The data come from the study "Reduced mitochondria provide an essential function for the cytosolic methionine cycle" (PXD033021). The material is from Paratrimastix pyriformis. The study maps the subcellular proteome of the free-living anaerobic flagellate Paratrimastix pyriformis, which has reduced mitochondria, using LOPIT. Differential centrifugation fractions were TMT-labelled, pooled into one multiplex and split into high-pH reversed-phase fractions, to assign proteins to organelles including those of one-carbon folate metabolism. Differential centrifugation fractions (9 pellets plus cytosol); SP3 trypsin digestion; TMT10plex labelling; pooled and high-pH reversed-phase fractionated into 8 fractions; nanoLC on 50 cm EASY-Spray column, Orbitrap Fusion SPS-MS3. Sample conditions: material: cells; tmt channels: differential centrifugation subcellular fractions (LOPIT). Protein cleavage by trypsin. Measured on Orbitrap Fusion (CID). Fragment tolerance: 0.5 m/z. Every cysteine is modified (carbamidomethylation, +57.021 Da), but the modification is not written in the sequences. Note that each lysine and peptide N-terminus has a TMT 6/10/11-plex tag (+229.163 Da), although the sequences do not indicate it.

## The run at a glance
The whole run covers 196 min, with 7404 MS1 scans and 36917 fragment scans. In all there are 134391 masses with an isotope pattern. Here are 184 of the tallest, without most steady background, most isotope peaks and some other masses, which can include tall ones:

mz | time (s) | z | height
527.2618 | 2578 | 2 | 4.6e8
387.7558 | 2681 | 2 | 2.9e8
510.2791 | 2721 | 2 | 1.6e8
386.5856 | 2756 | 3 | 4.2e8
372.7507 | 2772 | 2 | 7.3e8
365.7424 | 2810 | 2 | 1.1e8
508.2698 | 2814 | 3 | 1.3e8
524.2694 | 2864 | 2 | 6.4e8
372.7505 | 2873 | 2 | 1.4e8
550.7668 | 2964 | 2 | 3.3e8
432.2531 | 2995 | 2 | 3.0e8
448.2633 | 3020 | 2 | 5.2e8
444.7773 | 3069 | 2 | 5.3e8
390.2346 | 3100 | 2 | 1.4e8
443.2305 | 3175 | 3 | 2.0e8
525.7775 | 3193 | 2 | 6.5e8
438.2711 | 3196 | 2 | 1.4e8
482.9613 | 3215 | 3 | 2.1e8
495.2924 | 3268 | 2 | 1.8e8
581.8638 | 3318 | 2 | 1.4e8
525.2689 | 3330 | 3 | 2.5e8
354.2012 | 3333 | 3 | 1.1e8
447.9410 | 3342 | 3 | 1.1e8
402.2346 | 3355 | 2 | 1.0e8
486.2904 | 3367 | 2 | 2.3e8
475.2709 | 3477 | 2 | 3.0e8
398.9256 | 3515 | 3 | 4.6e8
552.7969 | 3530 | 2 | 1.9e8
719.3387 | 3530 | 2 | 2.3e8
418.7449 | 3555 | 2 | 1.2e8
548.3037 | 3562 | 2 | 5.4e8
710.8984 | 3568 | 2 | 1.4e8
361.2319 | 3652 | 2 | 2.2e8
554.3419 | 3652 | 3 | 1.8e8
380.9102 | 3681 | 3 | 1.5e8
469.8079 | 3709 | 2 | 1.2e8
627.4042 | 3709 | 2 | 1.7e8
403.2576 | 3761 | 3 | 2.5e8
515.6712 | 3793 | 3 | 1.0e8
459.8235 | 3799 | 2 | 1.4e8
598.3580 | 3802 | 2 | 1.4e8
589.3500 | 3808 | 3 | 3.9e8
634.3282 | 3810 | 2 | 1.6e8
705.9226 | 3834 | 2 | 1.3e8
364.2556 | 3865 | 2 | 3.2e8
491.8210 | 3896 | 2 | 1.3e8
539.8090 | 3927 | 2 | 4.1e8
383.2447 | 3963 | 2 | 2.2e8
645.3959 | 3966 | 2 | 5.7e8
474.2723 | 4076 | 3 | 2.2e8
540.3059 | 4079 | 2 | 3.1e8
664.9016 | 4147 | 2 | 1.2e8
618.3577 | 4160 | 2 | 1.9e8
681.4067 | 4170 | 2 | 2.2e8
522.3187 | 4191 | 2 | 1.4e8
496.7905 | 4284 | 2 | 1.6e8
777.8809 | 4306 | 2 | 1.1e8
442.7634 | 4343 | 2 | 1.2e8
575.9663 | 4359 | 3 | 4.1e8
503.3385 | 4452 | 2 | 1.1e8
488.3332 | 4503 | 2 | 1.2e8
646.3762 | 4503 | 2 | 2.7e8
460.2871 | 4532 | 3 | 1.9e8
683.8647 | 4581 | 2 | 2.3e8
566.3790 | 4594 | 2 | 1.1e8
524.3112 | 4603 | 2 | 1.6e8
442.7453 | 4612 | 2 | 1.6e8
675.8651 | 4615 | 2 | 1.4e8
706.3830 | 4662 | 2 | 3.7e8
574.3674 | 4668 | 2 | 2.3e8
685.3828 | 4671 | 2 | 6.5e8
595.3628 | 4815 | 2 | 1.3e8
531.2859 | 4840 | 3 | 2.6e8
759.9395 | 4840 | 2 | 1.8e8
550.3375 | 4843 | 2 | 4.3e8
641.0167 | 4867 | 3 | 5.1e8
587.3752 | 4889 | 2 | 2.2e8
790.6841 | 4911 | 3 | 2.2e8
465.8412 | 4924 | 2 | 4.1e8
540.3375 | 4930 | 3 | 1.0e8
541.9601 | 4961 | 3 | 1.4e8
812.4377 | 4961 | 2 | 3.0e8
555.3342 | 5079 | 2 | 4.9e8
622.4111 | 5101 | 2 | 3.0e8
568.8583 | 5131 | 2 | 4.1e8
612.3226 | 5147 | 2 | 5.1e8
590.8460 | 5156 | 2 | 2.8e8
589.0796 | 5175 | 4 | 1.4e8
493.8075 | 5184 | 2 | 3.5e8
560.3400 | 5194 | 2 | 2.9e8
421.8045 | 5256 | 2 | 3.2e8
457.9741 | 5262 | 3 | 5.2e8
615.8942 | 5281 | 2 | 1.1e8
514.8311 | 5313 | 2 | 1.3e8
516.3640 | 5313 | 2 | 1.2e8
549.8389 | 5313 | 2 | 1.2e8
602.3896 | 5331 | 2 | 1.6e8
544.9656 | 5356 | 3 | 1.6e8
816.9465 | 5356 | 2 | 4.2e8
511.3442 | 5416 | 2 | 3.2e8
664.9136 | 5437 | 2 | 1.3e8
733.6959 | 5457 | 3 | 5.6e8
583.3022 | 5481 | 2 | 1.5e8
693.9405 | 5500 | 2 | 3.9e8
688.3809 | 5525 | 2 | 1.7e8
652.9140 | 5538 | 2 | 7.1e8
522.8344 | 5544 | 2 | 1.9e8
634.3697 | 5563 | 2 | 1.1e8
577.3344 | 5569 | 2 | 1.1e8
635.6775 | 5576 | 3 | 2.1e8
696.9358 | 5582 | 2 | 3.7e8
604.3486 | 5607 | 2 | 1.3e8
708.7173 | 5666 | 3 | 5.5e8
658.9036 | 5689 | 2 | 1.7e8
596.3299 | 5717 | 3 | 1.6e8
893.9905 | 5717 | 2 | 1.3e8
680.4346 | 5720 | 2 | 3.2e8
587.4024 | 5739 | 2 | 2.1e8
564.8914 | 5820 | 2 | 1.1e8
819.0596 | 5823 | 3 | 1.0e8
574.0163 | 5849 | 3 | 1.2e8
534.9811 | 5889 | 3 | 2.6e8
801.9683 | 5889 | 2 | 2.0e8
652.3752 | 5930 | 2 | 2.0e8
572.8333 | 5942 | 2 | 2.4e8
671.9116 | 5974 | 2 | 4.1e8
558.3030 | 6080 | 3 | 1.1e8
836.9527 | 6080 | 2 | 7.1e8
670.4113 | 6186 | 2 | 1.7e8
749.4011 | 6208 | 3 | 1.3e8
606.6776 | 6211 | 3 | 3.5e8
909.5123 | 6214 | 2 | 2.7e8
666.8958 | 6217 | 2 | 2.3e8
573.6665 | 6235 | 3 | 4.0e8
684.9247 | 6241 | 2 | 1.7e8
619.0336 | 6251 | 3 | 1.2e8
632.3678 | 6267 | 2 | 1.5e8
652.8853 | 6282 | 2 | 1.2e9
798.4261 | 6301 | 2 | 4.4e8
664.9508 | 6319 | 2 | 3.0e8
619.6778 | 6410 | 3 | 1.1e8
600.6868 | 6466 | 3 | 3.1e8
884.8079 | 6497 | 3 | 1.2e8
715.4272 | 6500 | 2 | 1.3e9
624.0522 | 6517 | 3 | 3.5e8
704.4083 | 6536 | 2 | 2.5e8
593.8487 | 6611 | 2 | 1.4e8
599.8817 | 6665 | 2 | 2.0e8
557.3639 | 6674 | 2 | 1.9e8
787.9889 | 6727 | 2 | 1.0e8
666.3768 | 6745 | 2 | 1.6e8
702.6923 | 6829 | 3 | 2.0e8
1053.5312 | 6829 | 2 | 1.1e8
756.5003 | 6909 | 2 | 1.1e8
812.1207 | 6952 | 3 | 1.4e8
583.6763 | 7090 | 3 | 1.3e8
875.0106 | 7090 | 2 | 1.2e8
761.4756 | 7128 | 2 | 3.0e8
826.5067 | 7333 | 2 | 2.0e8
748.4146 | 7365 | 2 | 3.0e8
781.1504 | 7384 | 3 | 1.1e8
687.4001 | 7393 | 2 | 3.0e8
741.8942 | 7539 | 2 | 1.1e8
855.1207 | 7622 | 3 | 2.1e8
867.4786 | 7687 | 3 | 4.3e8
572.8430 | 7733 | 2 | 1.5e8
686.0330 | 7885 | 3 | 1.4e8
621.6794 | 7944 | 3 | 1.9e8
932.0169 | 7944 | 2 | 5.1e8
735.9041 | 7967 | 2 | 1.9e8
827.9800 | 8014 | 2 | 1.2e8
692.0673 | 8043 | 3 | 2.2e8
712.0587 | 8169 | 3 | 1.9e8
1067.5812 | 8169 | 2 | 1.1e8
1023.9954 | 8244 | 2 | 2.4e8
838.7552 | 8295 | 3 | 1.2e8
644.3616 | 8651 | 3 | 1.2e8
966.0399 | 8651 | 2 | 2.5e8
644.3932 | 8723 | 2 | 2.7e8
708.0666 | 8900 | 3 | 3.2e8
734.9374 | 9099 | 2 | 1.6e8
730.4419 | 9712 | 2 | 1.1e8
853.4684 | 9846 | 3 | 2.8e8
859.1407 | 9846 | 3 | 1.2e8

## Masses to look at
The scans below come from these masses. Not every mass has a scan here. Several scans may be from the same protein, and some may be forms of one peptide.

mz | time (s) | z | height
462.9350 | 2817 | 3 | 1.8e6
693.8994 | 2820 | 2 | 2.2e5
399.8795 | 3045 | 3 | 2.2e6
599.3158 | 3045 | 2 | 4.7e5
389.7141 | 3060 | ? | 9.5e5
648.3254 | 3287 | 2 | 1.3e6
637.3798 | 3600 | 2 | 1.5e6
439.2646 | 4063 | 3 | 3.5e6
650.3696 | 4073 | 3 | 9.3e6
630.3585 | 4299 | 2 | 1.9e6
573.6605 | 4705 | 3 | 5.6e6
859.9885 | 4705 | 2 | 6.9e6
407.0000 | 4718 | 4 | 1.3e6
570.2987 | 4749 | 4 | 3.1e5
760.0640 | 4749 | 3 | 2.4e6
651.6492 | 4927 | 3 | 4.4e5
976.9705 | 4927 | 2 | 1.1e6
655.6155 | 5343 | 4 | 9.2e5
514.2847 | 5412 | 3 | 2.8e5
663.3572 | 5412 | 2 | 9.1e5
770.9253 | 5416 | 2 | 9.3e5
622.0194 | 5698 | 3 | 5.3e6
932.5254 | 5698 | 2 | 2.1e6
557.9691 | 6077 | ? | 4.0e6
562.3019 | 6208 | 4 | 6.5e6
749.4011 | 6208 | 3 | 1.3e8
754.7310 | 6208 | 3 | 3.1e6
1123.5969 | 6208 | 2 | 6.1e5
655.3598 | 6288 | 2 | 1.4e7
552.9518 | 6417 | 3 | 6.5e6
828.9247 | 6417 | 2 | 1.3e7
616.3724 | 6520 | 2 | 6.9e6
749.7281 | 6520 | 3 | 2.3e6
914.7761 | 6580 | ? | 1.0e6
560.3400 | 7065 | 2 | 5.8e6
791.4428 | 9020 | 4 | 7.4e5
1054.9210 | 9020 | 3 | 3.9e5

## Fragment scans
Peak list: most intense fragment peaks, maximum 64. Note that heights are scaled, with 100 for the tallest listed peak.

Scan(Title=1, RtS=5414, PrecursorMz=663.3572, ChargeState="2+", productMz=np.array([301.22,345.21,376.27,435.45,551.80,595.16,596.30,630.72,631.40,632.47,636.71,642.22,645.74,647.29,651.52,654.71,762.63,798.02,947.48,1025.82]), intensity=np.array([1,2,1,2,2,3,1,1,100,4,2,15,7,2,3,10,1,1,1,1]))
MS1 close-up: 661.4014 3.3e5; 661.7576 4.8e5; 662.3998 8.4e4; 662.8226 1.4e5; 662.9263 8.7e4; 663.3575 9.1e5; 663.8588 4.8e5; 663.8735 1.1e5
Candidates:
1) DVGGLYLGM[+15.9949]R [0.60]
Source protein: Phosphatidylethanolamine N-methyltransferase (PAPYR_4904, A0ABQ8UNN4), if the peptide is right
Peak identities: no assignments

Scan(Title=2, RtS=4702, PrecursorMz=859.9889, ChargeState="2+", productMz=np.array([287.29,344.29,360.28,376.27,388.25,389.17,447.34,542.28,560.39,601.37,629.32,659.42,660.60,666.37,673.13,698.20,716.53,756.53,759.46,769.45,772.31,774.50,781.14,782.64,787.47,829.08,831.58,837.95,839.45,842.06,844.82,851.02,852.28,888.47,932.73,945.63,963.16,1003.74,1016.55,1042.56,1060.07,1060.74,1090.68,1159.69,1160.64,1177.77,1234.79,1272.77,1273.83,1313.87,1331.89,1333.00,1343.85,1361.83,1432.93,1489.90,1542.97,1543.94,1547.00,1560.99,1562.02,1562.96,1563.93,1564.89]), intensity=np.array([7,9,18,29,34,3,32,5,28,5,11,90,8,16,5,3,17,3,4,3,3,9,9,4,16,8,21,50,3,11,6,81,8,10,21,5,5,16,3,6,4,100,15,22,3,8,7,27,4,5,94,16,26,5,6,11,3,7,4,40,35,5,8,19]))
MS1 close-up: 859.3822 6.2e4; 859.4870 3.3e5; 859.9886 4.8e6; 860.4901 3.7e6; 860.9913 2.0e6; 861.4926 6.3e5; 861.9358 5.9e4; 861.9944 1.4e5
Candidates:
1) GTPGSSATGDVLAK [0.99]
Source protein: protein-tyrosine-phosphatase (PAPYR_3754, A0ABQ8URQ5)
Peak identities: 376.27 = y1 +K, 447.34 = y2 +A, 560.39 = y3 +L, 659.42 = y4 +V, 774.50 = y5 +D, 831.58 = y6 +G, 932.73 = y7 +T, 1003.74 = y8 +A, 1090.68 = y9 +S, 1177.77 = y10 +S, 1234.79 = y11 +G, 1331.89 = y12 +P, 666.37 = y12^2, 1432.93 = y13 +T, 287.29 = b1 +G, 388.25 = b2 +T, 542.28 = b4 +PG, 629.32 = b5 +S, 716.53 = b6 +S, 787.47 = b7 +A, 888.47 = b8 +T, 945.63 = b9 +G, 1060.74 = b10 +D, 1159.69 = b11 +V, 1272.77 = b12 +L, 1343.85 = b13 +A, 756.53 = y5-H2O, 1313.87 = y12-H2O, 769.45 = b7-H2O, 1042.56 = b10-H2O, 360.28 = a2, 601.37 = a5, 759.46 = a7, 851.02 = p-H2O^2, 389.17 = b2 M+1, 660.60 = y4 M+1, 1273.83 = b12 M+1, 1333.00 = y12 M+1

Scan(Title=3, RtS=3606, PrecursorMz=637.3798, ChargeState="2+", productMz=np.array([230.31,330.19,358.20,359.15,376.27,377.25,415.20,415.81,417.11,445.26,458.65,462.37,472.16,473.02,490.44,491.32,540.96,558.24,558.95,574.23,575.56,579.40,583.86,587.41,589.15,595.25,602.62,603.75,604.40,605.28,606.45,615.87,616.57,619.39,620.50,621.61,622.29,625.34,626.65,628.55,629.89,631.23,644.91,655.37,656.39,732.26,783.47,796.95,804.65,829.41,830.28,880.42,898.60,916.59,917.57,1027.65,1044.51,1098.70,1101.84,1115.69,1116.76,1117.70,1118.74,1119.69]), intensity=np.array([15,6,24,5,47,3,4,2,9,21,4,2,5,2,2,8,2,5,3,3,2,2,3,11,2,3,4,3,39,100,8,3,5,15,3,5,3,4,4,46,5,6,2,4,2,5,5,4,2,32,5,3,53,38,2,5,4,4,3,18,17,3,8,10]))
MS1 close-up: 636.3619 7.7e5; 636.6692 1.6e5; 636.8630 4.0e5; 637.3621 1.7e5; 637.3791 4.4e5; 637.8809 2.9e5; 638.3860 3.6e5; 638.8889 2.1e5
Candidates:
1) QSPLQDK [0.99]
Source protein: Ion-transporting P-type ATPase (PAPYR_1106, A0ABQ8UTK7)
Peak identities: 376.27 = y1 +K, 491.32 = y2 +D, 619.39 = y3 +Q, 829.41 = y5 +PL, 916.59 = y6 +S, 358.20 = b1 +Q, 445.26 = b2 +S, 655.37 = b4 +PL, 783.47 = b5 +Q, 898.60 = b6 +D, 880.42 = b6-H2O, 330.19 = a1, 628.55 = p-H2O^2, 359.15 = b1 M+1, 377.25 = y1 M+1, 620.50 = y3 M+1, 830.28 = y5 M+1, 917.57 = y6 M+1

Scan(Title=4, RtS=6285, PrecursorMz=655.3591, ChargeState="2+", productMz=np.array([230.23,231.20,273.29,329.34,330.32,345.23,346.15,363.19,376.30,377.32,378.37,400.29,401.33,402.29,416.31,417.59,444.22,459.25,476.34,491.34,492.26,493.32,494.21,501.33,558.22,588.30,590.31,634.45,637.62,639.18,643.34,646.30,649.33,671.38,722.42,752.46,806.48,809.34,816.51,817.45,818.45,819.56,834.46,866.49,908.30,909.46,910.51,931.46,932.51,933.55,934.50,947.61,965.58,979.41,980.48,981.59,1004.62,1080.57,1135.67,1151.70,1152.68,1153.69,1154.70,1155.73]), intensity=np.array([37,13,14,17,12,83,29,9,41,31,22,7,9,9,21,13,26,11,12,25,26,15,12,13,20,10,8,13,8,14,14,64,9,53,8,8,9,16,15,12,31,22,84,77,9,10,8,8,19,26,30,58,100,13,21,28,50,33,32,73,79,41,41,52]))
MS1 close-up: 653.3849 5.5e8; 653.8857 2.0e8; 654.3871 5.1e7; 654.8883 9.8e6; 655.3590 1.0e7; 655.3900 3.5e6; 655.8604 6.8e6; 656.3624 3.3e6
Candidates:
1) DVGGLYLGMR [0.99]
Source protein: Phosphatidylethanolamine N-methyltransferase (PAPYR_4904, A0ABQ8UNN4)
Peak identities: 363.19 = y3 +GMR, 476.34 = y4 +L, 752.46 = y6 +LY, 809.34 = y7 +G, 866.49 = y8 +G, 965.58 = y9 +V, 345.23 = b1 +D, 444.22 = b2 +V, 501.33 = b3 +G, 558.22 = b4 +G, 671.38 = b5 +L, 834.46 = b6 +Y, 947.61 = b7 +L, 1004.62 = b8 +G, 1135.67 = b9 +M, 459.25 = y4-NH3, 816.51 = b6-H2O, 416.31 = a2, 806.48 = a6, 646.30 = p-H2O^2

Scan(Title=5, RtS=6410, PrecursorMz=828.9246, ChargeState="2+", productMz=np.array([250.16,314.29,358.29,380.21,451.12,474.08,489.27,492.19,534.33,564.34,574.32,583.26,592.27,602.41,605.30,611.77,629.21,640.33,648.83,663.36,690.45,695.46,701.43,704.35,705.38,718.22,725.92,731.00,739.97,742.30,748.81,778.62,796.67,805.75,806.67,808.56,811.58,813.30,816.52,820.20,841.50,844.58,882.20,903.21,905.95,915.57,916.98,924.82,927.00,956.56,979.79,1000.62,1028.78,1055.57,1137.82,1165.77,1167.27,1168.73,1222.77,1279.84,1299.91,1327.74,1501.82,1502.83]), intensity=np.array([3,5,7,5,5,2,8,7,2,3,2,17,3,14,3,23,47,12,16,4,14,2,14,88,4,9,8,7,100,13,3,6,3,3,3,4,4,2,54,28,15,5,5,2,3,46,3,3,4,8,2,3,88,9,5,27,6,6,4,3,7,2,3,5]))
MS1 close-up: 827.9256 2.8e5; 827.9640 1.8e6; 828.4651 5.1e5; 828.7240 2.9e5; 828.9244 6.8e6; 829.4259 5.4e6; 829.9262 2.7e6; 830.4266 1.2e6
Candidates:
1) QMIVDVIHGGQAC [0.99]
Source protein: 40S ribosomal protein S24 (PAPYR_10156, A0ABQ8UAR0)
Peak identities: 250.16 = y2 +AC, 492.19 = y5 +GGQ, 629.21 = y6 +H, 742.30 = y7 +I, 841.50 = y8 +V, 956.56 = y9 +D, 1055.57 = y10 +V, 1168.73 = y11 +I, 358.29 = b1 +Q, 489.27 = b2 +M, 602.41 = b3 +I, 701.43 = b4 +V, 816.52 = b5 +D, 915.57 = b6 +V, 1028.78 = b7 +I, 1165.77 = b8 +H, 583.26 = b8^2, 1222.77 = b9 +G, 611.77 = b9^2, 1279.84 = b10 +G, 640.33 = b10^2, 704.35 = b11^2 +Q, 739.97 = b12^2 +A, 1000.62 = a7, 1137.82 = a8, 820.20 = p-H2O^2

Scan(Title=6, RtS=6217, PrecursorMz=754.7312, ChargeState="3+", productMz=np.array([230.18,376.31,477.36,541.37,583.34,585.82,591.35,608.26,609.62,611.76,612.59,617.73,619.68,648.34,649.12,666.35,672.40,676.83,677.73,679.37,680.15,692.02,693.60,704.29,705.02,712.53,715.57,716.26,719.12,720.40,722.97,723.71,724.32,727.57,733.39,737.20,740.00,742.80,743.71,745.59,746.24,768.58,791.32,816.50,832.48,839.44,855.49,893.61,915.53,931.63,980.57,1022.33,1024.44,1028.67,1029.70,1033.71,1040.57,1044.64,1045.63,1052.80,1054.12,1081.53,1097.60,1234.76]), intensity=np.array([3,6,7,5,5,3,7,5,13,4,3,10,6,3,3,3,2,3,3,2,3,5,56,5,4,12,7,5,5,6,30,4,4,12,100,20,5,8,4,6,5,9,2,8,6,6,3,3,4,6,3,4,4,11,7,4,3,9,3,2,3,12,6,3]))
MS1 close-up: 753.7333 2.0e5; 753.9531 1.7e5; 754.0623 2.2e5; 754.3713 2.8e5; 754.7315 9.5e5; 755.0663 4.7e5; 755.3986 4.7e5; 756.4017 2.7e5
Candidates:
1) QM[+15.9949]IVDVIHGGQACMTK [0.98]
Source protein: 40S ribosomal protein S24 (PAPYR_10156, A0ABQ8UAR0)
Peak identities: 376.31 = y1 +K, 768.58 = y4 +CMT, 839.44 = y5 +A, 1081.53 = y8 +GGQ, 541.37 = y8^2, 609.62 = y9^2 +H, 666.35 = y10^2 +I, 832.48 = b5, 931.63 = b6 +V, 1044.64 = b7 +I, 648.34 = b10^2 +HGG, 712.53 = b11^2 +Q, 893.61 = b14^2 +ACM, 1045.63 = b7 M+1

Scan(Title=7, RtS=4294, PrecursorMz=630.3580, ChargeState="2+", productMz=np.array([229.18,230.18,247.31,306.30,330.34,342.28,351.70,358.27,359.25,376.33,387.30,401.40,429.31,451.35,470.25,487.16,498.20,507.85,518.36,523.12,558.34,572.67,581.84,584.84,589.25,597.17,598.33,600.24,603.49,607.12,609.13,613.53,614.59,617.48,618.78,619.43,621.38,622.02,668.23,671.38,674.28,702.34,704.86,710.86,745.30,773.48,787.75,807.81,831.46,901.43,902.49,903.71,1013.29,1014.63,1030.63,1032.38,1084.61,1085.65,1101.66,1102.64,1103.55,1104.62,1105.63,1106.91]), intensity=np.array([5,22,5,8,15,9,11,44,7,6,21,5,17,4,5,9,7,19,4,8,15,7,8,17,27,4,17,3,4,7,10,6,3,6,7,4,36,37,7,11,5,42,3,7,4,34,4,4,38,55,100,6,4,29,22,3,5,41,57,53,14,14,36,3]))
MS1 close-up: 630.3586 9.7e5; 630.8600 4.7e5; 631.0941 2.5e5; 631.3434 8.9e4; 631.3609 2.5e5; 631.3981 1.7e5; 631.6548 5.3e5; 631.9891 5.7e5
Candidates:
1) QACLAQLAR [0.99]
Source protein: Ion-transporting P-type ATPase (PAPYR_1106, A0ABQ8UTK7)
Peak identities: 359.25 = y3 +LAR, 558.34 = y5 +AQ, 671.38 = y6 +L, 831.46 = y7 +C, 902.49 = y8 +A, 358.27 = b1 +Q, 429.31 = b2 +A, 589.25 = b3 +C, 702.34 = b4 +L, 773.48 = b5 +A, 901.43 = b6 +Q, 1014.63 = b7 +L, 1085.65 = b8 +A, 229.18 = y2-NH3, 342.28 = y3-NH3, 470.25 = y4-NH3, 330.34 = a1, 401.40 = a2, 621.38 = p-H2O^2

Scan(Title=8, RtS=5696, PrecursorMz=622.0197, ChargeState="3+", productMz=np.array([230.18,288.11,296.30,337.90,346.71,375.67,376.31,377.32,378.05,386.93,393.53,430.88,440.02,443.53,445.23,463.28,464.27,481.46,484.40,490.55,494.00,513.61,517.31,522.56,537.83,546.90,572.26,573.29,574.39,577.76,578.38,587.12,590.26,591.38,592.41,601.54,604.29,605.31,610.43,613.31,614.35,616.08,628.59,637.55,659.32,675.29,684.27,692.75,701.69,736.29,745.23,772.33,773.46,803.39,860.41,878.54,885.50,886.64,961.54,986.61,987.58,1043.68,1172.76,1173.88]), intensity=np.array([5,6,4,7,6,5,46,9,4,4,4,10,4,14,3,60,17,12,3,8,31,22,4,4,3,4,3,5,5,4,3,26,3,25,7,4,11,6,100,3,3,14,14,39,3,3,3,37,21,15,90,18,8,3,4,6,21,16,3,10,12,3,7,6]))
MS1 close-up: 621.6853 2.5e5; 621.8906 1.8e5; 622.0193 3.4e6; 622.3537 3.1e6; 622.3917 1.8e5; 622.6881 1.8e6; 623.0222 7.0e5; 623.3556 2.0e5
Candidates:
1) VDQSLLTGETQSK [0.99]
Source protein: Ion-transporting P-type ATPase (PAPYR_1106, A0ABQ8UTK7)
Peak identities: 376.31 = y1 +K, 463.28 = y2 +S, 591.38 = y3 +Q, 296.30 = y3^2, 346.71 = y4^2 +T, 878.54 = y6 +GE, 490.55 = y7^2 +T, 546.90 = y8^2 +L, 572.26 = b3 +VDQ, 659.32 = b4 +S, 772.33 = b5 +L, 885.50 = b6 +L, 443.53 = b6^2, 986.61 = b7 +T, 494.00 = b7^2, 1043.68 = b8 +G, 1172.76 = b9 +E, 587.12 = b9^2, 637.55 = b10^2 +T, 701.69 = b11^2 +Q, 745.23 = b12^2 +S, 445.23 = y2-H2O, 573.29 = y3-H2O, 803.39 = y5-H2O, 430.88 = y6-H2O^2, 961.54 = y7-H2O, 481.46 = y7-H2O^2, 537.83 = y8-H2O^2, 628.59 = b10-H2O^2, 616.08 = p-H2O^3, 377.32 = y1 M+1, 464.27 = y2 M+1, 592.41 = y3 M+1, 773.46 = b5 M+1, 1173.88 = b9 M+1

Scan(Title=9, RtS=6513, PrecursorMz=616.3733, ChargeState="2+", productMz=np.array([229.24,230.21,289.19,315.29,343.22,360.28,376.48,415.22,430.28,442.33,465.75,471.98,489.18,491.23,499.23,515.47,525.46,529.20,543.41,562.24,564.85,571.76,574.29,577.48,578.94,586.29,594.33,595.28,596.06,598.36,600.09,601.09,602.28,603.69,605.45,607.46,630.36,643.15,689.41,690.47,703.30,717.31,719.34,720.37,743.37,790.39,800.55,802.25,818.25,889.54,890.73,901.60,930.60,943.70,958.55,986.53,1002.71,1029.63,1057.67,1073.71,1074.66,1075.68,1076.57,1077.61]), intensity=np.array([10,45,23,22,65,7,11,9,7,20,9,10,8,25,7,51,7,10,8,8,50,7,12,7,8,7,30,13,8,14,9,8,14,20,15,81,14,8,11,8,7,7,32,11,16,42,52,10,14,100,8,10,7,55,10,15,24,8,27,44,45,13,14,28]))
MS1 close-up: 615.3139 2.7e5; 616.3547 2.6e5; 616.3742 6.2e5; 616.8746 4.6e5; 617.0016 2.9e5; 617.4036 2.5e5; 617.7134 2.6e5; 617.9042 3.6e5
Candidates:
1) LVTSLGWAR [0.99]
Source protein: Phosphatidylethanolamine N-methyltransferase (PAPYR_4904, A0ABQ8UNN4)
Peak identities: 489.18 = y4, 602.28 = y5 +L, 689.41 = y6 +S, 790.39 = y7 +T, 889.54 = y8 +V, 343.22 = b1 +L, 442.33 = b2 +V, 543.41 = b3 +T, 630.36 = b4 +S, 743.37 = b5 +L, 800.55 = b6 +G, 986.53 = b7 +W, 1057.67 = b8 +A, 415.22 = y3-NH3, 525.46 = b3-H2O, 315.29 = a1, 515.47 = a3, 1029.63 = a8, 607.46 = p-H2O^2, 890.73 = y8 M+1

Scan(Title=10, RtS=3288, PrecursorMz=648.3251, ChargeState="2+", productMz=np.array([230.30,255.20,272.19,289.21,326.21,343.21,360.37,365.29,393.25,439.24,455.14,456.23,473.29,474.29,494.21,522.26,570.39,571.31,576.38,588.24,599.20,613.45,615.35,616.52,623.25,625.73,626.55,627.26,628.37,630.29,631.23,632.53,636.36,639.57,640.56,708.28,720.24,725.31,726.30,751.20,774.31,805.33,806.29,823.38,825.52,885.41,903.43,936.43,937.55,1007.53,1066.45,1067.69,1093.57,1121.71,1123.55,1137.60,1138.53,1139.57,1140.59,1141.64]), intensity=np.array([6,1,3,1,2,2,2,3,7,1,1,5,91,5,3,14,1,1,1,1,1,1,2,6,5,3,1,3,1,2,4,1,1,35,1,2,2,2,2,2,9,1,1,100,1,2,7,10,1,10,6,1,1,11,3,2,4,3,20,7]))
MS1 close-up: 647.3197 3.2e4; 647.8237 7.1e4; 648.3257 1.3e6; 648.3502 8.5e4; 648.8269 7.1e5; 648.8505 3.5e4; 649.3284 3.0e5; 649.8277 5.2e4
Candidates:
1) YEEGDIANR [0.99]
Source protein: Gamma-tubulin complex component 3 (PAPYR_10137, A0ABQ8U6Q9)
Peak identities: 289.21 = y2 +NR, 360.37 = y3 +A, 473.29 = y4 +I, 774.31 = y7 +EGD, 903.43 = y8 +E, 393.25 = b1 +Y, 522.26 = b2 +E, 708.28 = b4 +EG, 823.38 = b5 +D, 936.43 = b6 +I, 1007.53 = b7 +A, 1121.71 = b8 +N, 272.19 = y2-NH3, 343.21 = y3-NH3, 456.23 = y4-NH3, 627.26 = y6-H2O, 365.29 = a1, 494.21 = a2, 623.25 = a3, 639.57 = p-H2O^2, 474.29 = y4 M+1, 937.55 = b6 M+1

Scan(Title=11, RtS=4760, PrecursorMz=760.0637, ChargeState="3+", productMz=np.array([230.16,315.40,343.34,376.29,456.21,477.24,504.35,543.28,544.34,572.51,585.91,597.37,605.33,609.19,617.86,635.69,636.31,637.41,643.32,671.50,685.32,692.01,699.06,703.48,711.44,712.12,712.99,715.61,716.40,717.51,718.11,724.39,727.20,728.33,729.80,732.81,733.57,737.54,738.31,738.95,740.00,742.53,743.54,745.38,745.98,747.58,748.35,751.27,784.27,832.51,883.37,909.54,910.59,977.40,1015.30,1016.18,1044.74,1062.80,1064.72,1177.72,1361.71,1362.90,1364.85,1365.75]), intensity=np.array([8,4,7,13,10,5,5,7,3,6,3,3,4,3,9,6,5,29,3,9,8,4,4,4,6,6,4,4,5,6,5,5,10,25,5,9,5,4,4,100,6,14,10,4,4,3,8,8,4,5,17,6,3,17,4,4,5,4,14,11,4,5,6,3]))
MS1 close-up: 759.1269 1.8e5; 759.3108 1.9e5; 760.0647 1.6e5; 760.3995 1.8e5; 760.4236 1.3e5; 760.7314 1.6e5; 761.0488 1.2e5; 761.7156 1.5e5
Against scan 6, this peptide measures about 16.00 Da heavier. The peaks in common include scan 6's b5, b7 and y1. Shifted by that mass, divided by the ion's charge: that scan's y4 to 784.27, y9^2 to 617.86.
Candidates:
1) QM[+15.9949]IVDVIHGGQACM[+15.9949]TK [0.98]
Source protein: 40S ribosomal protein S24 (PAPYR_10156, A0ABQ8UAR0)
Peak identities: 376.29 = y1 +K, 784.27 = y4 +CM[+15.9949]T, 617.86 = y9^2, 717.51 = b4, 832.51 = b5 +D, 1044.74 = b7 +VI, 738.95 = b12-H2O^2

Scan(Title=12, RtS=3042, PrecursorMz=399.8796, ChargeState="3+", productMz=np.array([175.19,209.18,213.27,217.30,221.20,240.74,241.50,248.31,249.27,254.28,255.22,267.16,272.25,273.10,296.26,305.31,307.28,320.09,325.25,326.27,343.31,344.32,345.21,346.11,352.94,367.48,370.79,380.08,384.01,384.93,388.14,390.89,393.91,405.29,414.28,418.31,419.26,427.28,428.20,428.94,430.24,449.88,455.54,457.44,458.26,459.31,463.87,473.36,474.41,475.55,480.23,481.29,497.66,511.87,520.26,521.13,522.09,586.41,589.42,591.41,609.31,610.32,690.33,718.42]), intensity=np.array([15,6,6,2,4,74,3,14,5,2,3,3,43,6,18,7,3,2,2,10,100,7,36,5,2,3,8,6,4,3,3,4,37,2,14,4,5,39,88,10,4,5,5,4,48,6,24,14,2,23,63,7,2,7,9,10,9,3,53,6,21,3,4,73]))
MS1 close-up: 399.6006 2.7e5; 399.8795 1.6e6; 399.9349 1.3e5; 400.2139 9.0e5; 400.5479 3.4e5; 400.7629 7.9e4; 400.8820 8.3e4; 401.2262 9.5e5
Candidates:
1) DIMEHAPR [0.99]
Source protein: Ion-transporting P-type ATPase (PAPYR_1106, A0ABQ8UTK7)
Peak identities: 175.19 = y1 +R, 272.25 = y2 +P, 343.31 = y3 +A, 480.23 = y4 +H, 240.74 = y4^2, 609.31 = y5 +E, 305.31 = y5^2, 370.79 = y6^2 +M, 427.28 = y7^2 +I, 345.21 = b1 +D, 458.26 = b2 +I, 589.42 = b3 +M, 718.42 = b4 +E, 428.20 = b5^2 +H, 463.87 = b6^2 +A, 255.22 = y2-NH3, 325.25 = y3-H2O, 326.27 = y3-NH3, 296.26 = y5-H2O^2, 393.91 = p-H2O^3, 459.31 = b2 M+1, 481.29 = y4 M+1, 610.32 = y5 M+1

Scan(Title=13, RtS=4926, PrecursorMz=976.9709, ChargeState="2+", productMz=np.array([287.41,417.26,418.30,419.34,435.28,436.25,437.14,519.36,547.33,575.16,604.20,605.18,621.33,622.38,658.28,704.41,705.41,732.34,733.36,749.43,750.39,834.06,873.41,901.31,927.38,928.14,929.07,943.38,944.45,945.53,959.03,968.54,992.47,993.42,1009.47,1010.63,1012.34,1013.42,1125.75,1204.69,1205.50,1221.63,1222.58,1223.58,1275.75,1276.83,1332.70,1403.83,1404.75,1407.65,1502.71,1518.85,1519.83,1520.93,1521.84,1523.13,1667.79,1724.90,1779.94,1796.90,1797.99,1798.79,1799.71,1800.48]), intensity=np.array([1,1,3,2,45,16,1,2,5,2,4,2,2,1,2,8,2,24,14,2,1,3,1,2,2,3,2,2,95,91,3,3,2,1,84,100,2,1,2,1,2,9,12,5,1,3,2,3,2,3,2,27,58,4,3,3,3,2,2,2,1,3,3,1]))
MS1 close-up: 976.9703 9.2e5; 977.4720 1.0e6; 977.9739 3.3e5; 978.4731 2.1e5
Candidates:
1) GPYGQPDPYAQDPYR [0.99]
Source protein: RRM domain-containing protein (PAPYR_3030, A0ABQ8UNL8)
Peak identities: 435.28 = y3 +PYR, 749.43 = y6 +AQD, 1009.47 = y8 +PY, 1221.63 = y10 +PD, 834.06 = y14^2, 547.33 = b3 +GPY, 604.20 = b4 +G, 732.34 = b5 +Q, 944.45 = b7 +PD, 1403.83 = b11, 1518.85 = b12 +D, 417.26 = y3-H2O, 418.30 = y3-NH3, 992.47 = y8-NH3, 927.38 = b7-NH3, 519.36 = a3, 704.41 = a5, 436.25 = y3 M+1, 733.36 = b5 M+1, 750.39 = y6 M+1, 993.42 = y8-NH3 M+1, 1404.75 = b11 M+1

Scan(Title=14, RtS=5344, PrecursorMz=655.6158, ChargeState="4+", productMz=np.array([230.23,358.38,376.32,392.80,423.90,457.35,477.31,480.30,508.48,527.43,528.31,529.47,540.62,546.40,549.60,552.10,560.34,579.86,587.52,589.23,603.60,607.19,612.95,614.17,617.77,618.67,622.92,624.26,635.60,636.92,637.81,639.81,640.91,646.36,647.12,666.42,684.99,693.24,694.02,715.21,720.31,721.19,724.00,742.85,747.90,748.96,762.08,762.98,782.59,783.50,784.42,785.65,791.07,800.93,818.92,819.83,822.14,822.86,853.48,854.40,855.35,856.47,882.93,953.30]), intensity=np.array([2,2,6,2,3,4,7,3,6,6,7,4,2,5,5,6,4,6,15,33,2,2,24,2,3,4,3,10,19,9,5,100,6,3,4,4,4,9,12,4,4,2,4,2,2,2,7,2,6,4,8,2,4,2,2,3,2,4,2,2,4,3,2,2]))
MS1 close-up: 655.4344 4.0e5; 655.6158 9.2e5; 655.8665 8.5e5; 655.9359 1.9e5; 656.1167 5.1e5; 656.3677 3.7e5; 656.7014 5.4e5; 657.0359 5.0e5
Compared with scan 11, the neutral mass is about 341.26 Da heavier. Shared peaks include that scan's y1, y4 and y9^2.
Candidates:
1) KQMIVDVIHGGQACM[+15.9949]TK [0.99]
Source protein: 40S ribosomal protein S24 (PAPYR_10156, A0ABQ8UAR0)
Peak identities: 376.32 = y1 +K, 477.31 = y2 +T, 624.26 = y3 +M[+15.9949], 784.42 = y4 +C, 855.35 = y5 +A, 617.77 = y9^2, 724.00 = y11^2 +VI, 635.60 = y15^3, 480.30 = b4^2, 636.92 = b7^2 +VDV, 693.24 = b8^2 +I, 762.08 = b9^2 +H, 589.23 = b12^3 +GGQ, 612.95 = b13^3 +A, 587.52 = b1 or b6^2

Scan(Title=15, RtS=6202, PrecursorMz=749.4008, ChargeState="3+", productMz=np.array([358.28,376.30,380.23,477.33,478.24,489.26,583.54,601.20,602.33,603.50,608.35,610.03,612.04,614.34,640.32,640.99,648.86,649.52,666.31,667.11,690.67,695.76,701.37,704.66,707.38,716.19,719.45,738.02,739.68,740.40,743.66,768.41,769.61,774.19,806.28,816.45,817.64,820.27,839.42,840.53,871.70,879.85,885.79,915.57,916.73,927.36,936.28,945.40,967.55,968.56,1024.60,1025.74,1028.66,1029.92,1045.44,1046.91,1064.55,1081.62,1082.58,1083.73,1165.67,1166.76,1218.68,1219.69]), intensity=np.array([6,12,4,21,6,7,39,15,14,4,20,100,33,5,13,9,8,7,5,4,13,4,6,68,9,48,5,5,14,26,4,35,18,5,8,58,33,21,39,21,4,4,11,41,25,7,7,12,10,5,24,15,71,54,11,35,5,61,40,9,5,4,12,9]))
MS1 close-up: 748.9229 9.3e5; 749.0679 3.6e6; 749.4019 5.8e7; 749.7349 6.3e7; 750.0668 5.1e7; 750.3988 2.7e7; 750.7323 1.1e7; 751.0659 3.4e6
Relative to scan 6, this peptide measures about 15.99 Da lighter. Recurring here: that scan's y1, y4, y5, y8, y9^2 and y10^2. Moved by the same mass, divided by the ion's charge: scan 6's b5 to 816.45, b6 to 915.57, b7 to 1028.66, b10^2 to 640.32, b11^2 to 704.66.
Candidates:
1) QMIVDVIHGGQACMTK [0.99]
Source protein: 40S ribosomal protein S24 (PAPYR_10156, A0ABQ8UAR0)
Peak identities: 376.30 = y1 +K, 477.33 = y2 +T, 608.35 = y3 +M, 768.41 = y4 +C, 839.42 = y5 +A, 967.55 = y6 +Q, 1024.60 = y7 +G, 1081.62 = y8 +G, 1218.68 = y9 +H, 610.03 = y9^2, 666.31 = y10^2 +I, 716.19 = y11^2 +V, 945.40 = y15^2, 489.26 = b2 +QM, 701.37 = b4 +IV, 816.45 = b5 +D, 915.57 = b6 +V, 1028.66 = b7 +I, 1165.67 = b8 +H, 583.54 = b8^2, 612.04 = b9^2 +G, 640.32 = b10^2 +G, 704.66 = b11^2 +Q, 740.40 = b12^2 +A, 820.27 = b13^2 +C, 885.79 = b14^2 +M, 1064.55 = y8-NH3, 478.24 = y2 M+1, 817.64 = b5 M+1, 840.53 = y5 M+1, 916.73 = b6 M+1, 968.56 = y6 M+1, 1025.74 = y7 M+1, 1082.58 = y8 M+1, 1166.76 = b8 M+1, 1219.69 = y9 M+1

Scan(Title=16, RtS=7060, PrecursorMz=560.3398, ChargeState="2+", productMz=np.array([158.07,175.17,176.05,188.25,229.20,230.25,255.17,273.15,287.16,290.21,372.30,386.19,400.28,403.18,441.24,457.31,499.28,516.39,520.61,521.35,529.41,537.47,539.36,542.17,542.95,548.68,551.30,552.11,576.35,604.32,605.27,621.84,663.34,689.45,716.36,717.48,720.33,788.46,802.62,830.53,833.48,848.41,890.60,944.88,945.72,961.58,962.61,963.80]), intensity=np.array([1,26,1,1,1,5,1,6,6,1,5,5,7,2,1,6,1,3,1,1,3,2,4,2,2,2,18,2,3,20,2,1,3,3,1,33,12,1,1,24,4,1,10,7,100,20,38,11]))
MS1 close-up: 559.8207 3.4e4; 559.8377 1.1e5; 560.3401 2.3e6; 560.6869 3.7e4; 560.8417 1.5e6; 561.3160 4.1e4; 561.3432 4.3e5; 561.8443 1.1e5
Candidates:
1) GLGFLLDR [0.99]
Source protein: Phosphatidylethanolamine N-methyltransferase (PAPYR_4904, A0ABQ8UNN4)
Peak identities: 175.17 = y1 +R, 516.39 = y4 +LLD, 663.34 = y5 +F, 720.33 = y6 +G, 833.48 = y7 +L, 287.16 = b1 +G, 400.28 = b2 +L, 457.31 = b3 +G, 604.32 = b4 +F, 717.48 = b5 +L, 830.53 = b6 +L, 945.72 = b7 +D, 273.15 = y2-NH3, 386.19 = y3-NH3, 372.30 = a2, 576.35 = a4, 689.45 = a5, 551.30 = p-H2O^2, 605.27 = b4 M+1

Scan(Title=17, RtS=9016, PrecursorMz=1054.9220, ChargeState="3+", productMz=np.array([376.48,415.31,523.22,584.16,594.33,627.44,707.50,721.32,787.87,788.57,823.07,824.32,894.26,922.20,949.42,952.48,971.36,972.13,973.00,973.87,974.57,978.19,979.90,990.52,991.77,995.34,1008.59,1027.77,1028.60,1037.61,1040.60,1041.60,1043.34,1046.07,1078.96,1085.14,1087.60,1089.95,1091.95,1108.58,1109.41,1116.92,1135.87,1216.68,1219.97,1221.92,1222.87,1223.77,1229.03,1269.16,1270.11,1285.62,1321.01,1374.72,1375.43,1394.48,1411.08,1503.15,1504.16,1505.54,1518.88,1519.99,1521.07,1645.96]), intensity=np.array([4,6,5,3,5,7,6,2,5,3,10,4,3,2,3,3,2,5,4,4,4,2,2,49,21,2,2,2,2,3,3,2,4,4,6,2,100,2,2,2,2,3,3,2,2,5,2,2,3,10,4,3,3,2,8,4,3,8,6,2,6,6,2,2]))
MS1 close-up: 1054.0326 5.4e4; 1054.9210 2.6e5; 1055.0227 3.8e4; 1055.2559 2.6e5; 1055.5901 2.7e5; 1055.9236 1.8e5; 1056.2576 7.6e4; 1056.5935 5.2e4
Candidates:
1) GQPDTFDPEKAPTVLNTWLAFK [0.99]
Source protein: Phosphatidylethanolamine N-methyltransferase (PAPYR_4904, A0ABQ8UNN4)
Peak identities: 376.48 = y1 +K, 594.33 = y3 +AF, 707.50 = y4 +L, 1108.58 = y7 +NTW, 1221.92 = y8 +L, 1518.88 = y11 +PTV, 1269.16 = y18^2, 415.31 = b2 +GQ, 627.44 = b4 +PD, 990.52 = b7 +TFD, 1087.60 = b8 +P, 1216.68 = b9 +E, 823.07 = b11^2 +KA, 922.20 = b13^2 +PT, 1085.14 = b16^2 +VLN, 1394.48 = b21^2, 1109.41 = y7 M+1, 1222.87 = y8 M+1, 1519.99 = y11 M+1

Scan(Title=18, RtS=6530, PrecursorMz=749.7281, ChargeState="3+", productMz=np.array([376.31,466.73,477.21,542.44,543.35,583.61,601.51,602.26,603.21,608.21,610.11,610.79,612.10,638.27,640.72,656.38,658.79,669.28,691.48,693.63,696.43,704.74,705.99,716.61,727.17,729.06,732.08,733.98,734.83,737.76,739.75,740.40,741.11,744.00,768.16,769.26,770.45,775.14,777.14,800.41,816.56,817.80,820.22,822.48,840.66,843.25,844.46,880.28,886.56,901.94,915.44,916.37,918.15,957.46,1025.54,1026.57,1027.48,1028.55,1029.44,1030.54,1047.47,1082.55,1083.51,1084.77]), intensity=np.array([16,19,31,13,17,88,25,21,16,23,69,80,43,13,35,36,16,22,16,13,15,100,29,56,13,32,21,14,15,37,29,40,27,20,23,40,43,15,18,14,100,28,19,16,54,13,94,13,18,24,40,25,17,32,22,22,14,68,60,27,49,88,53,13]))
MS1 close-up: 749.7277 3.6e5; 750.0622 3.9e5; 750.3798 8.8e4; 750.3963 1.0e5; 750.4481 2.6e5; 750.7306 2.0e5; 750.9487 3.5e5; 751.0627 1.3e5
Relative to scan 15, the neutral mass is about 0.98 Da heavier. Shared peaks include that scan's b11^2, b12^2, y1, y2, y3, y4, y9^2 and y11^2.
Candidates:
1) QMIVDVIHGGQ[+0.9840]ACMTK [0.90]
Source protein: 40S ribosomal protein S24 (PAPYR_10156, A0ABQ8UAR0)
Peak identities: 376.31 = y1 +K, 477.21 = y2 +T, 608.21 = y3 +M, 768.16 = y4 +C, 1025.54 = y7 +GQ[+0.9840]A, 1082.55 = y8 +G, 610.11 = y9^2 +H, 716.61 = y11^2 +VI, 880.28 = y14^2 +IVD, 816.56 = b5, 915.44 = b6 +V, 1028.55 = b7 +I, 583.61 = b8^2 +H, 612.10 = b9^2 +G, 640.72 = b10^2 +G, 704.74 = b11^2 +Q[+0.9840], 740.40 = b12^2 +A, 744.00 = p-H2O^3, 916.37 = b6 M+1, 1083.51 = y8 M+1

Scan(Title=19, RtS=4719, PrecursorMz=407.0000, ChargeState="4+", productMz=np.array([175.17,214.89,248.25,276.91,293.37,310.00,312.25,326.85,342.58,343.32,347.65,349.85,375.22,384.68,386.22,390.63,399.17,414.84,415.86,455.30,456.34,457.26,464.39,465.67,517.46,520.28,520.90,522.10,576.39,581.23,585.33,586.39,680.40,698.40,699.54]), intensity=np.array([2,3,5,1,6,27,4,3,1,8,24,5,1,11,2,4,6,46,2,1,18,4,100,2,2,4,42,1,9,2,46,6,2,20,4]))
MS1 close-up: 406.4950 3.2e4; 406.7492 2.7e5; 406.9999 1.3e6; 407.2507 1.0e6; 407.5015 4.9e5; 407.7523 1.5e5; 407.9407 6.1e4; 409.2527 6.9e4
Candidates:
1) IGGQPDEIIPK [0.60]
Source protein: protein-tyrosine-phosphatase (PAPYR_3754, A0ABQ8URQ5), if the peptide is right
Peak identities: 414.84 = y5^2, 520.90 = y7^2 +PD, 343.32 = b1 +I, 585.33 = b4 +GGQ, 399.17 = b6^2 +PD, 520.28 = b8^2 +EI, 456.34 = y2-NH3

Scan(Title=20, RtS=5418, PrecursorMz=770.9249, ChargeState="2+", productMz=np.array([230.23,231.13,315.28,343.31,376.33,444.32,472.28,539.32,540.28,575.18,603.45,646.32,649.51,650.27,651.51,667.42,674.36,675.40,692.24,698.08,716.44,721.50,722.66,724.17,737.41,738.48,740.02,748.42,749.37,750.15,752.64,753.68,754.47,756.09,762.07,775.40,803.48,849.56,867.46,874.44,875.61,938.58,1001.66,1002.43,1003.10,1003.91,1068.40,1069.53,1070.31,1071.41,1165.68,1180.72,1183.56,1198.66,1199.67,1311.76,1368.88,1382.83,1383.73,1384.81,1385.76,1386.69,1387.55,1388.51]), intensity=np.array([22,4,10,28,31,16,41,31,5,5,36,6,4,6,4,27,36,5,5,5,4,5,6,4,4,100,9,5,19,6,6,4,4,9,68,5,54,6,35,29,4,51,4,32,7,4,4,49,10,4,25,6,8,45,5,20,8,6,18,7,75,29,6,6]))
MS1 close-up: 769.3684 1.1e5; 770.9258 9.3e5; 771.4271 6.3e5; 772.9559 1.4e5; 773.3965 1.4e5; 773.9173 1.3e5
Candidates:
1) LEMAEAQYK [0.99]
Source protein: Gamma-tubulin complex component 3 (PAPYR_10137, A0ABQ8U6Q9)
Peak identities: 376.33 = y1 +K, 539.32 = y2 +Y, 667.42 = y3 +Q, 738.48 = y4 +A, 867.46 = y5 +E, 938.58 = y6 +A, 1069.53 = y7 +M, 1198.66 = y8 +E, 343.31 = b1 +L, 472.28 = b2 +E, 603.45 = b3 +M, 674.36 = b4 +A, 803.48 = b5 +E, 874.44 = b6 +A, 1002.43 = b7 +Q, 1165.68 = b8 +Y, 649.51 = y3-H2O, 721.50 = y4-NH3, 849.56 = y5-H2O, 1180.72 = y8-H2O, 315.28 = a1, 444.32 = a2, 646.32 = a4, 775.40 = a5, 762.07 = p-H2O^2, 540.28 = y2 M+1, 675.40 = b4 M+1, 875.61 = b6 M+1, 1199.67 = y8 M+1

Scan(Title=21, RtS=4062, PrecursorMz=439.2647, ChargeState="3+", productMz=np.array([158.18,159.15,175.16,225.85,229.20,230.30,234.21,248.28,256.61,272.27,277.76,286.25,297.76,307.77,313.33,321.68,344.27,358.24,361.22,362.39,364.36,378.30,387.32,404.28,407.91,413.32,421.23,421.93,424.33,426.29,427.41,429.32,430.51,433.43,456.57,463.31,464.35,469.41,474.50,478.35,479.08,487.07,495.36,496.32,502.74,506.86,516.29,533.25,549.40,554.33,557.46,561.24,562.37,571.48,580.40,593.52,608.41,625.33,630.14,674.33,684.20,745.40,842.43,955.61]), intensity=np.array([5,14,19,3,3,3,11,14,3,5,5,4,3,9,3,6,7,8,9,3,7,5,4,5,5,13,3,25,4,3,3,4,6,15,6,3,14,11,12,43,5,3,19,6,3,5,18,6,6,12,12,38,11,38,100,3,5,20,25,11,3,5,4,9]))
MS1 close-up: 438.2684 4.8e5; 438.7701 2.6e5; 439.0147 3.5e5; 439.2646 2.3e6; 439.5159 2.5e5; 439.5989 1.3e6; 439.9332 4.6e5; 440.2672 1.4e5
Candidates:
1) RGQALSLWR [0.99]
Source protein: Phosphatidylethanolamine N-methyltransferase (PAPYR_4904, A0ABQ8UNN4)
Peak identities: 175.16 = y1 +R, 361.22 = y2 +W, 474.50 = y3 +L, 561.24 = y4 +S, 674.33 = y5 +L, 745.40 = y6 +A, 321.68 = b4^2, 378.30 = b5^2 +L, 842.43 = b6 +S, 421.93 = b6^2, 955.61 = b7 +L, 478.35 = b7^2, 426.29 = b2-NH3, 554.33 = b3-NH3, 469.41 = b7-H2O^2, 358.24 = a1, 571.48 = b8^2 or b3, 433.43 = p-H2O^3, 159.15 = immonium W, 362.39 = y2 M+1, 562.37 = y4 M+1

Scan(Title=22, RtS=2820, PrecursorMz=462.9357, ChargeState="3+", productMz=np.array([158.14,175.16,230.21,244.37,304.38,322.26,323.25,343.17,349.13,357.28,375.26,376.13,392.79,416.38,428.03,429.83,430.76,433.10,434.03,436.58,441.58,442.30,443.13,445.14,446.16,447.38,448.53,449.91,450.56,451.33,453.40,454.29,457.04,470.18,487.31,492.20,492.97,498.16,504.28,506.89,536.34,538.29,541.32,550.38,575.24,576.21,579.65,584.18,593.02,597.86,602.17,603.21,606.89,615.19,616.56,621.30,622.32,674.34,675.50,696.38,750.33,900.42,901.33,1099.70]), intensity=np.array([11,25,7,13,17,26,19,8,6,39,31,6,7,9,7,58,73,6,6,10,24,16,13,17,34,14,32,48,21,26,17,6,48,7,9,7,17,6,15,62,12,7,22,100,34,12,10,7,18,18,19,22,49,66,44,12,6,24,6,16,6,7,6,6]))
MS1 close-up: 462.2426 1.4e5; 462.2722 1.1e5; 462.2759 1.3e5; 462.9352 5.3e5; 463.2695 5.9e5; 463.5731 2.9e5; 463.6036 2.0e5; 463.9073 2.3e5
Candidates:
1) TRPEVAESIR [0.99]
Source protein: Phosphatidylethanolamine N-methyltransferase (PAPYR_4904, A0ABQ8UNN4)
Peak identities: 175.16 = y1 +R, 375.26 = y3 +SI, 504.28 = y4 +E, 575.24 = y5 +A, 674.34 = y6 +V, 900.42 = y8 +PE, 450.56 = y8^2, 487.31 = b2 +TR, 244.37 = b2^2, 584.18 = b3 +P, 357.28 = b4^2 +E, 506.89 = b7^2 +VAE, 1099.70 = b8 +S, 550.38 = b8^2, 606.89 = b9^2 +I, 158.14 = y1-NH3, 470.18 = b2-NH3, 696.38 = b4-NH3, 541.32 = b8-H2O^2, 597.86 = b9-H2O^2, 457.04 = p-H2O^3, 376.13 = y3 M+1, 576.21 = y5 M+1, 675.50 = y6 M+1

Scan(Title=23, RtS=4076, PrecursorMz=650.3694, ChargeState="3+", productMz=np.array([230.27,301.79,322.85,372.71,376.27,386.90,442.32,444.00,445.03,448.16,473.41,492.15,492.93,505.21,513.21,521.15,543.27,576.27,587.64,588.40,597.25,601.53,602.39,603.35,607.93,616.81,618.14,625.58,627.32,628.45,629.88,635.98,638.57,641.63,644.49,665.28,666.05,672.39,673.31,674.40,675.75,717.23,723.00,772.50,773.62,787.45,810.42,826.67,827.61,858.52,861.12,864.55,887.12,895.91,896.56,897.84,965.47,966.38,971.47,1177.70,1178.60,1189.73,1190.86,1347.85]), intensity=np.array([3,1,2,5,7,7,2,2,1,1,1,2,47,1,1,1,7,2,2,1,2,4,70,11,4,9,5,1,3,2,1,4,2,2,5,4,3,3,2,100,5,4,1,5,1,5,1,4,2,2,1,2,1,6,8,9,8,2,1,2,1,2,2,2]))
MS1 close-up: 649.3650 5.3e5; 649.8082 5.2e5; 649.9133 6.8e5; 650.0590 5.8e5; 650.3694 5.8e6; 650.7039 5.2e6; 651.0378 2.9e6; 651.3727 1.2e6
Candidates:
1) KGQPDTFDPEK [0.99]
Source protein: Phosphatidylethanolamine N-methyltransferase (PAPYR_4904, A0ABQ8UNN4)
Peak identities: 376.27 = y1 +K, 602.39 = y3 +PE, 864.55 = y5 +FD, 965.47 = y6 +T, 1177.70 = y8 +PD, 772.50 = b3 +KGQ, 386.90 = b3^2, 492.93 = b5^2 +PD, 543.27 = b6^2 +T, 616.81 = b7^2 +F, 674.40 = b8^2 +D, 787.45 = b10^2 +PE, 627.32 = b2-NH3, 607.93 = b7-H2O^2, 603.35 = y3 M+1, 773.62 = b3 M+1, 966.38 = y6 M+1, 1178.60 = y8 M+1

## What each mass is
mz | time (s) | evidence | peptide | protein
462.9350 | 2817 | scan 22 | TRPEVAESIR | Phosphatidylethanolamine N-methyltransferase (A0ABQ8UNN4)
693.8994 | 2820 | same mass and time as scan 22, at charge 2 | TRPEVAESIR | Phosphatidylethanolamine N-methyltransferase (A0ABQ8UNN4)
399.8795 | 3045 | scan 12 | DIMEHAPR | Ion-transporting P-type ATPase (A0ABQ8UTK7)
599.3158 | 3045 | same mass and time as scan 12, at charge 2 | DIMEHAPR | Ion-transporting P-type ATPase (A0ABQ8UTK7)
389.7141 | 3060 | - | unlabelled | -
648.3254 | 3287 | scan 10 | YEEGDIANR | Gamma-tubulin complex component 3 (A0ABQ8U6Q9)
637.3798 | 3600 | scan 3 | QSPLQDK | Ion-transporting P-type ATPase (A0ABQ8UTK7)
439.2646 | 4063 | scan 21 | RGQALSLWR | Phosphatidylethanolamine N-methyltransferase (A0ABQ8UNN4)
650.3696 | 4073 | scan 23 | KGQPDTFDPEK | Phosphatidylethanolamine N-methyltransferase (A0ABQ8UNN4)
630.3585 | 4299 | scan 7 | QACLAQLAR | Ion-transporting P-type ATPase (A0ABQ8UTK7)
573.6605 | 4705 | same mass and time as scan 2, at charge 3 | GTPGSSATGDVLAK | protein-tyrosine-phosphatase (A0ABQ8URQ5)
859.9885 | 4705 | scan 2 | GTPGSSATGDVLAK | protein-tyrosine-phosphatase (A0ABQ8URQ5)
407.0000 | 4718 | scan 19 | IGGQPDEIIPK (uncertain) | protein-tyrosine-phosphatase (A0ABQ8URQ5), if the peptide is right
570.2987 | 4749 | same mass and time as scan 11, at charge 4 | QM[+15.9949]IVDVIHGGQACM[+15.9949]TK | 40S ribosomal protein S24 (A0ABQ8UAR0)
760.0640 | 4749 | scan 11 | QM[+15.9949]IVDVIHGGQACM[+15.9949]TK | 40S ribosomal protein S24 (A0ABQ8UAR0)
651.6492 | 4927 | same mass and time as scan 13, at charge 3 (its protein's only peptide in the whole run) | GPYGQPDPYAQDPYR | RRM domain-containing protein (A0ABQ8UNL8) (rests on one peptide)
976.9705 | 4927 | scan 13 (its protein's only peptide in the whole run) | GPYGQPDPYAQDPYR | RRM domain-containing protein (A0ABQ8UNL8) (rests on one peptide)
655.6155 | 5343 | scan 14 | KQMIVDVIHGGQACM[+15.9949]TK | 40S ribosomal protein S24 (A0ABQ8UAR0)
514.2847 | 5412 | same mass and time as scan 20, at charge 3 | LEMAEAQYK | Gamma-tubulin complex component 3 (A0ABQ8U6Q9)
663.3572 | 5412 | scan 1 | DVGGLYLGM[+15.9949]R (uncertain) | Phosphatidylethanolamine N-methyltransferase (A0ABQ8UNN4), if the peptide is right
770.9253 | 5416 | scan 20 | LEMAEAQYK | Gamma-tubulin complex component 3 (A0ABQ8U6Q9)
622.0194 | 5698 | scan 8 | VDQSLLTGETQSK | Ion-transporting P-type ATPase (A0ABQ8UTK7)
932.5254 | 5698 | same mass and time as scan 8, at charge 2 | VDQSLLTGETQSK | Ion-transporting P-type ATPase (A0ABQ8UTK7)
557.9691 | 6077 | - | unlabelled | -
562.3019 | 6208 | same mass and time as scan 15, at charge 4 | QMIVDVIHGGQACMTK | 40S ribosomal protein S24 (A0ABQ8UAR0)
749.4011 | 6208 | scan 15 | QMIVDVIHGGQACMTK | 40S ribosomal protein S24 (A0ABQ8UAR0)
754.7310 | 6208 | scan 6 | QM[+15.9949]IVDVIHGGQACMTK | 40S ribosomal protein S24 (A0ABQ8UAR0)
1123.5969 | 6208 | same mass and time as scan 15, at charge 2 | QMIVDVIHGGQACMTK | 40S ribosomal protein S24 (A0ABQ8UAR0)
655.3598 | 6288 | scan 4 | DVGGLYLGMR | Phosphatidylethanolamine N-methyltransferase (A0ABQ8UNN4)
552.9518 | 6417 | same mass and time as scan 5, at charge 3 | QMIVDVIHGGQAC | 40S ribosomal protein S24 (A0ABQ8UAR0)
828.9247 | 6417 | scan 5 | QMIVDVIHGGQAC | 40S ribosomal protein S24 (A0ABQ8UAR0)
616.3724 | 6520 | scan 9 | LVTSLGWAR | Phosphatidylethanolamine N-methyltransferase (A0ABQ8UNN4)
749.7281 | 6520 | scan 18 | QMIVDVIHGGQ[+0.9840]ACMTK | 40S ribosomal protein S24 (A0ABQ8UAR0)
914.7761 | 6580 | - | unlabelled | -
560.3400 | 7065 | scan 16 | GLGFLLDR | Phosphatidylethanolamine N-methyltransferase (A0ABQ8UNN4)
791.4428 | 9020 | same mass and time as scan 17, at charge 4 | GQPDTFDPEKAPTVLNTWLAFK | Phosphatidylethanolamine N-methyltransferase (A0ABQ8UNN4)
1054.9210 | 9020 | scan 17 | GQPDTFDPEKAPTVLNTWLAFK | Phosphatidylethanolamine N-methyltransferase (A0ABQ8UNN4)

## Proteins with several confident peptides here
- Scans 3, 7, 8 and 12: 4 peptides of Ion-transporting P-type ATPase (PAPYR_1106, A0ABQ8UTK7). These scans cover residues 179-191, 249-255, 422-430 and 914-921 of its 1098 residues.
- Scans 4, 9, 16, 17, 21, 22 and 23: 7 peptides of Phosphatidylethanolamine N-methyltransferase (PAPYR_4904, A0ABQ8UNN4). These scans cover residues 76-83, 120-142, 362-370, 385-393, 490-499 and 744-753 of its 792 residues. Scan 1 may belong here too.
- Scans 5, 6, 11, 14, 15 and 18: 3 peptides of 40S ribosomal protein S24 (PAPYR_10156, A0ABQ8UAR0). These scans cover residues 44-60 of its 162 residues.
- Scans 10 and 20: 2 peptides of Gamma-tubulin complex component 3 (PAPYR_10137, A0ABQ8U6Q9). These scans cover residues 219-227 and 590-598 of its 633 residues.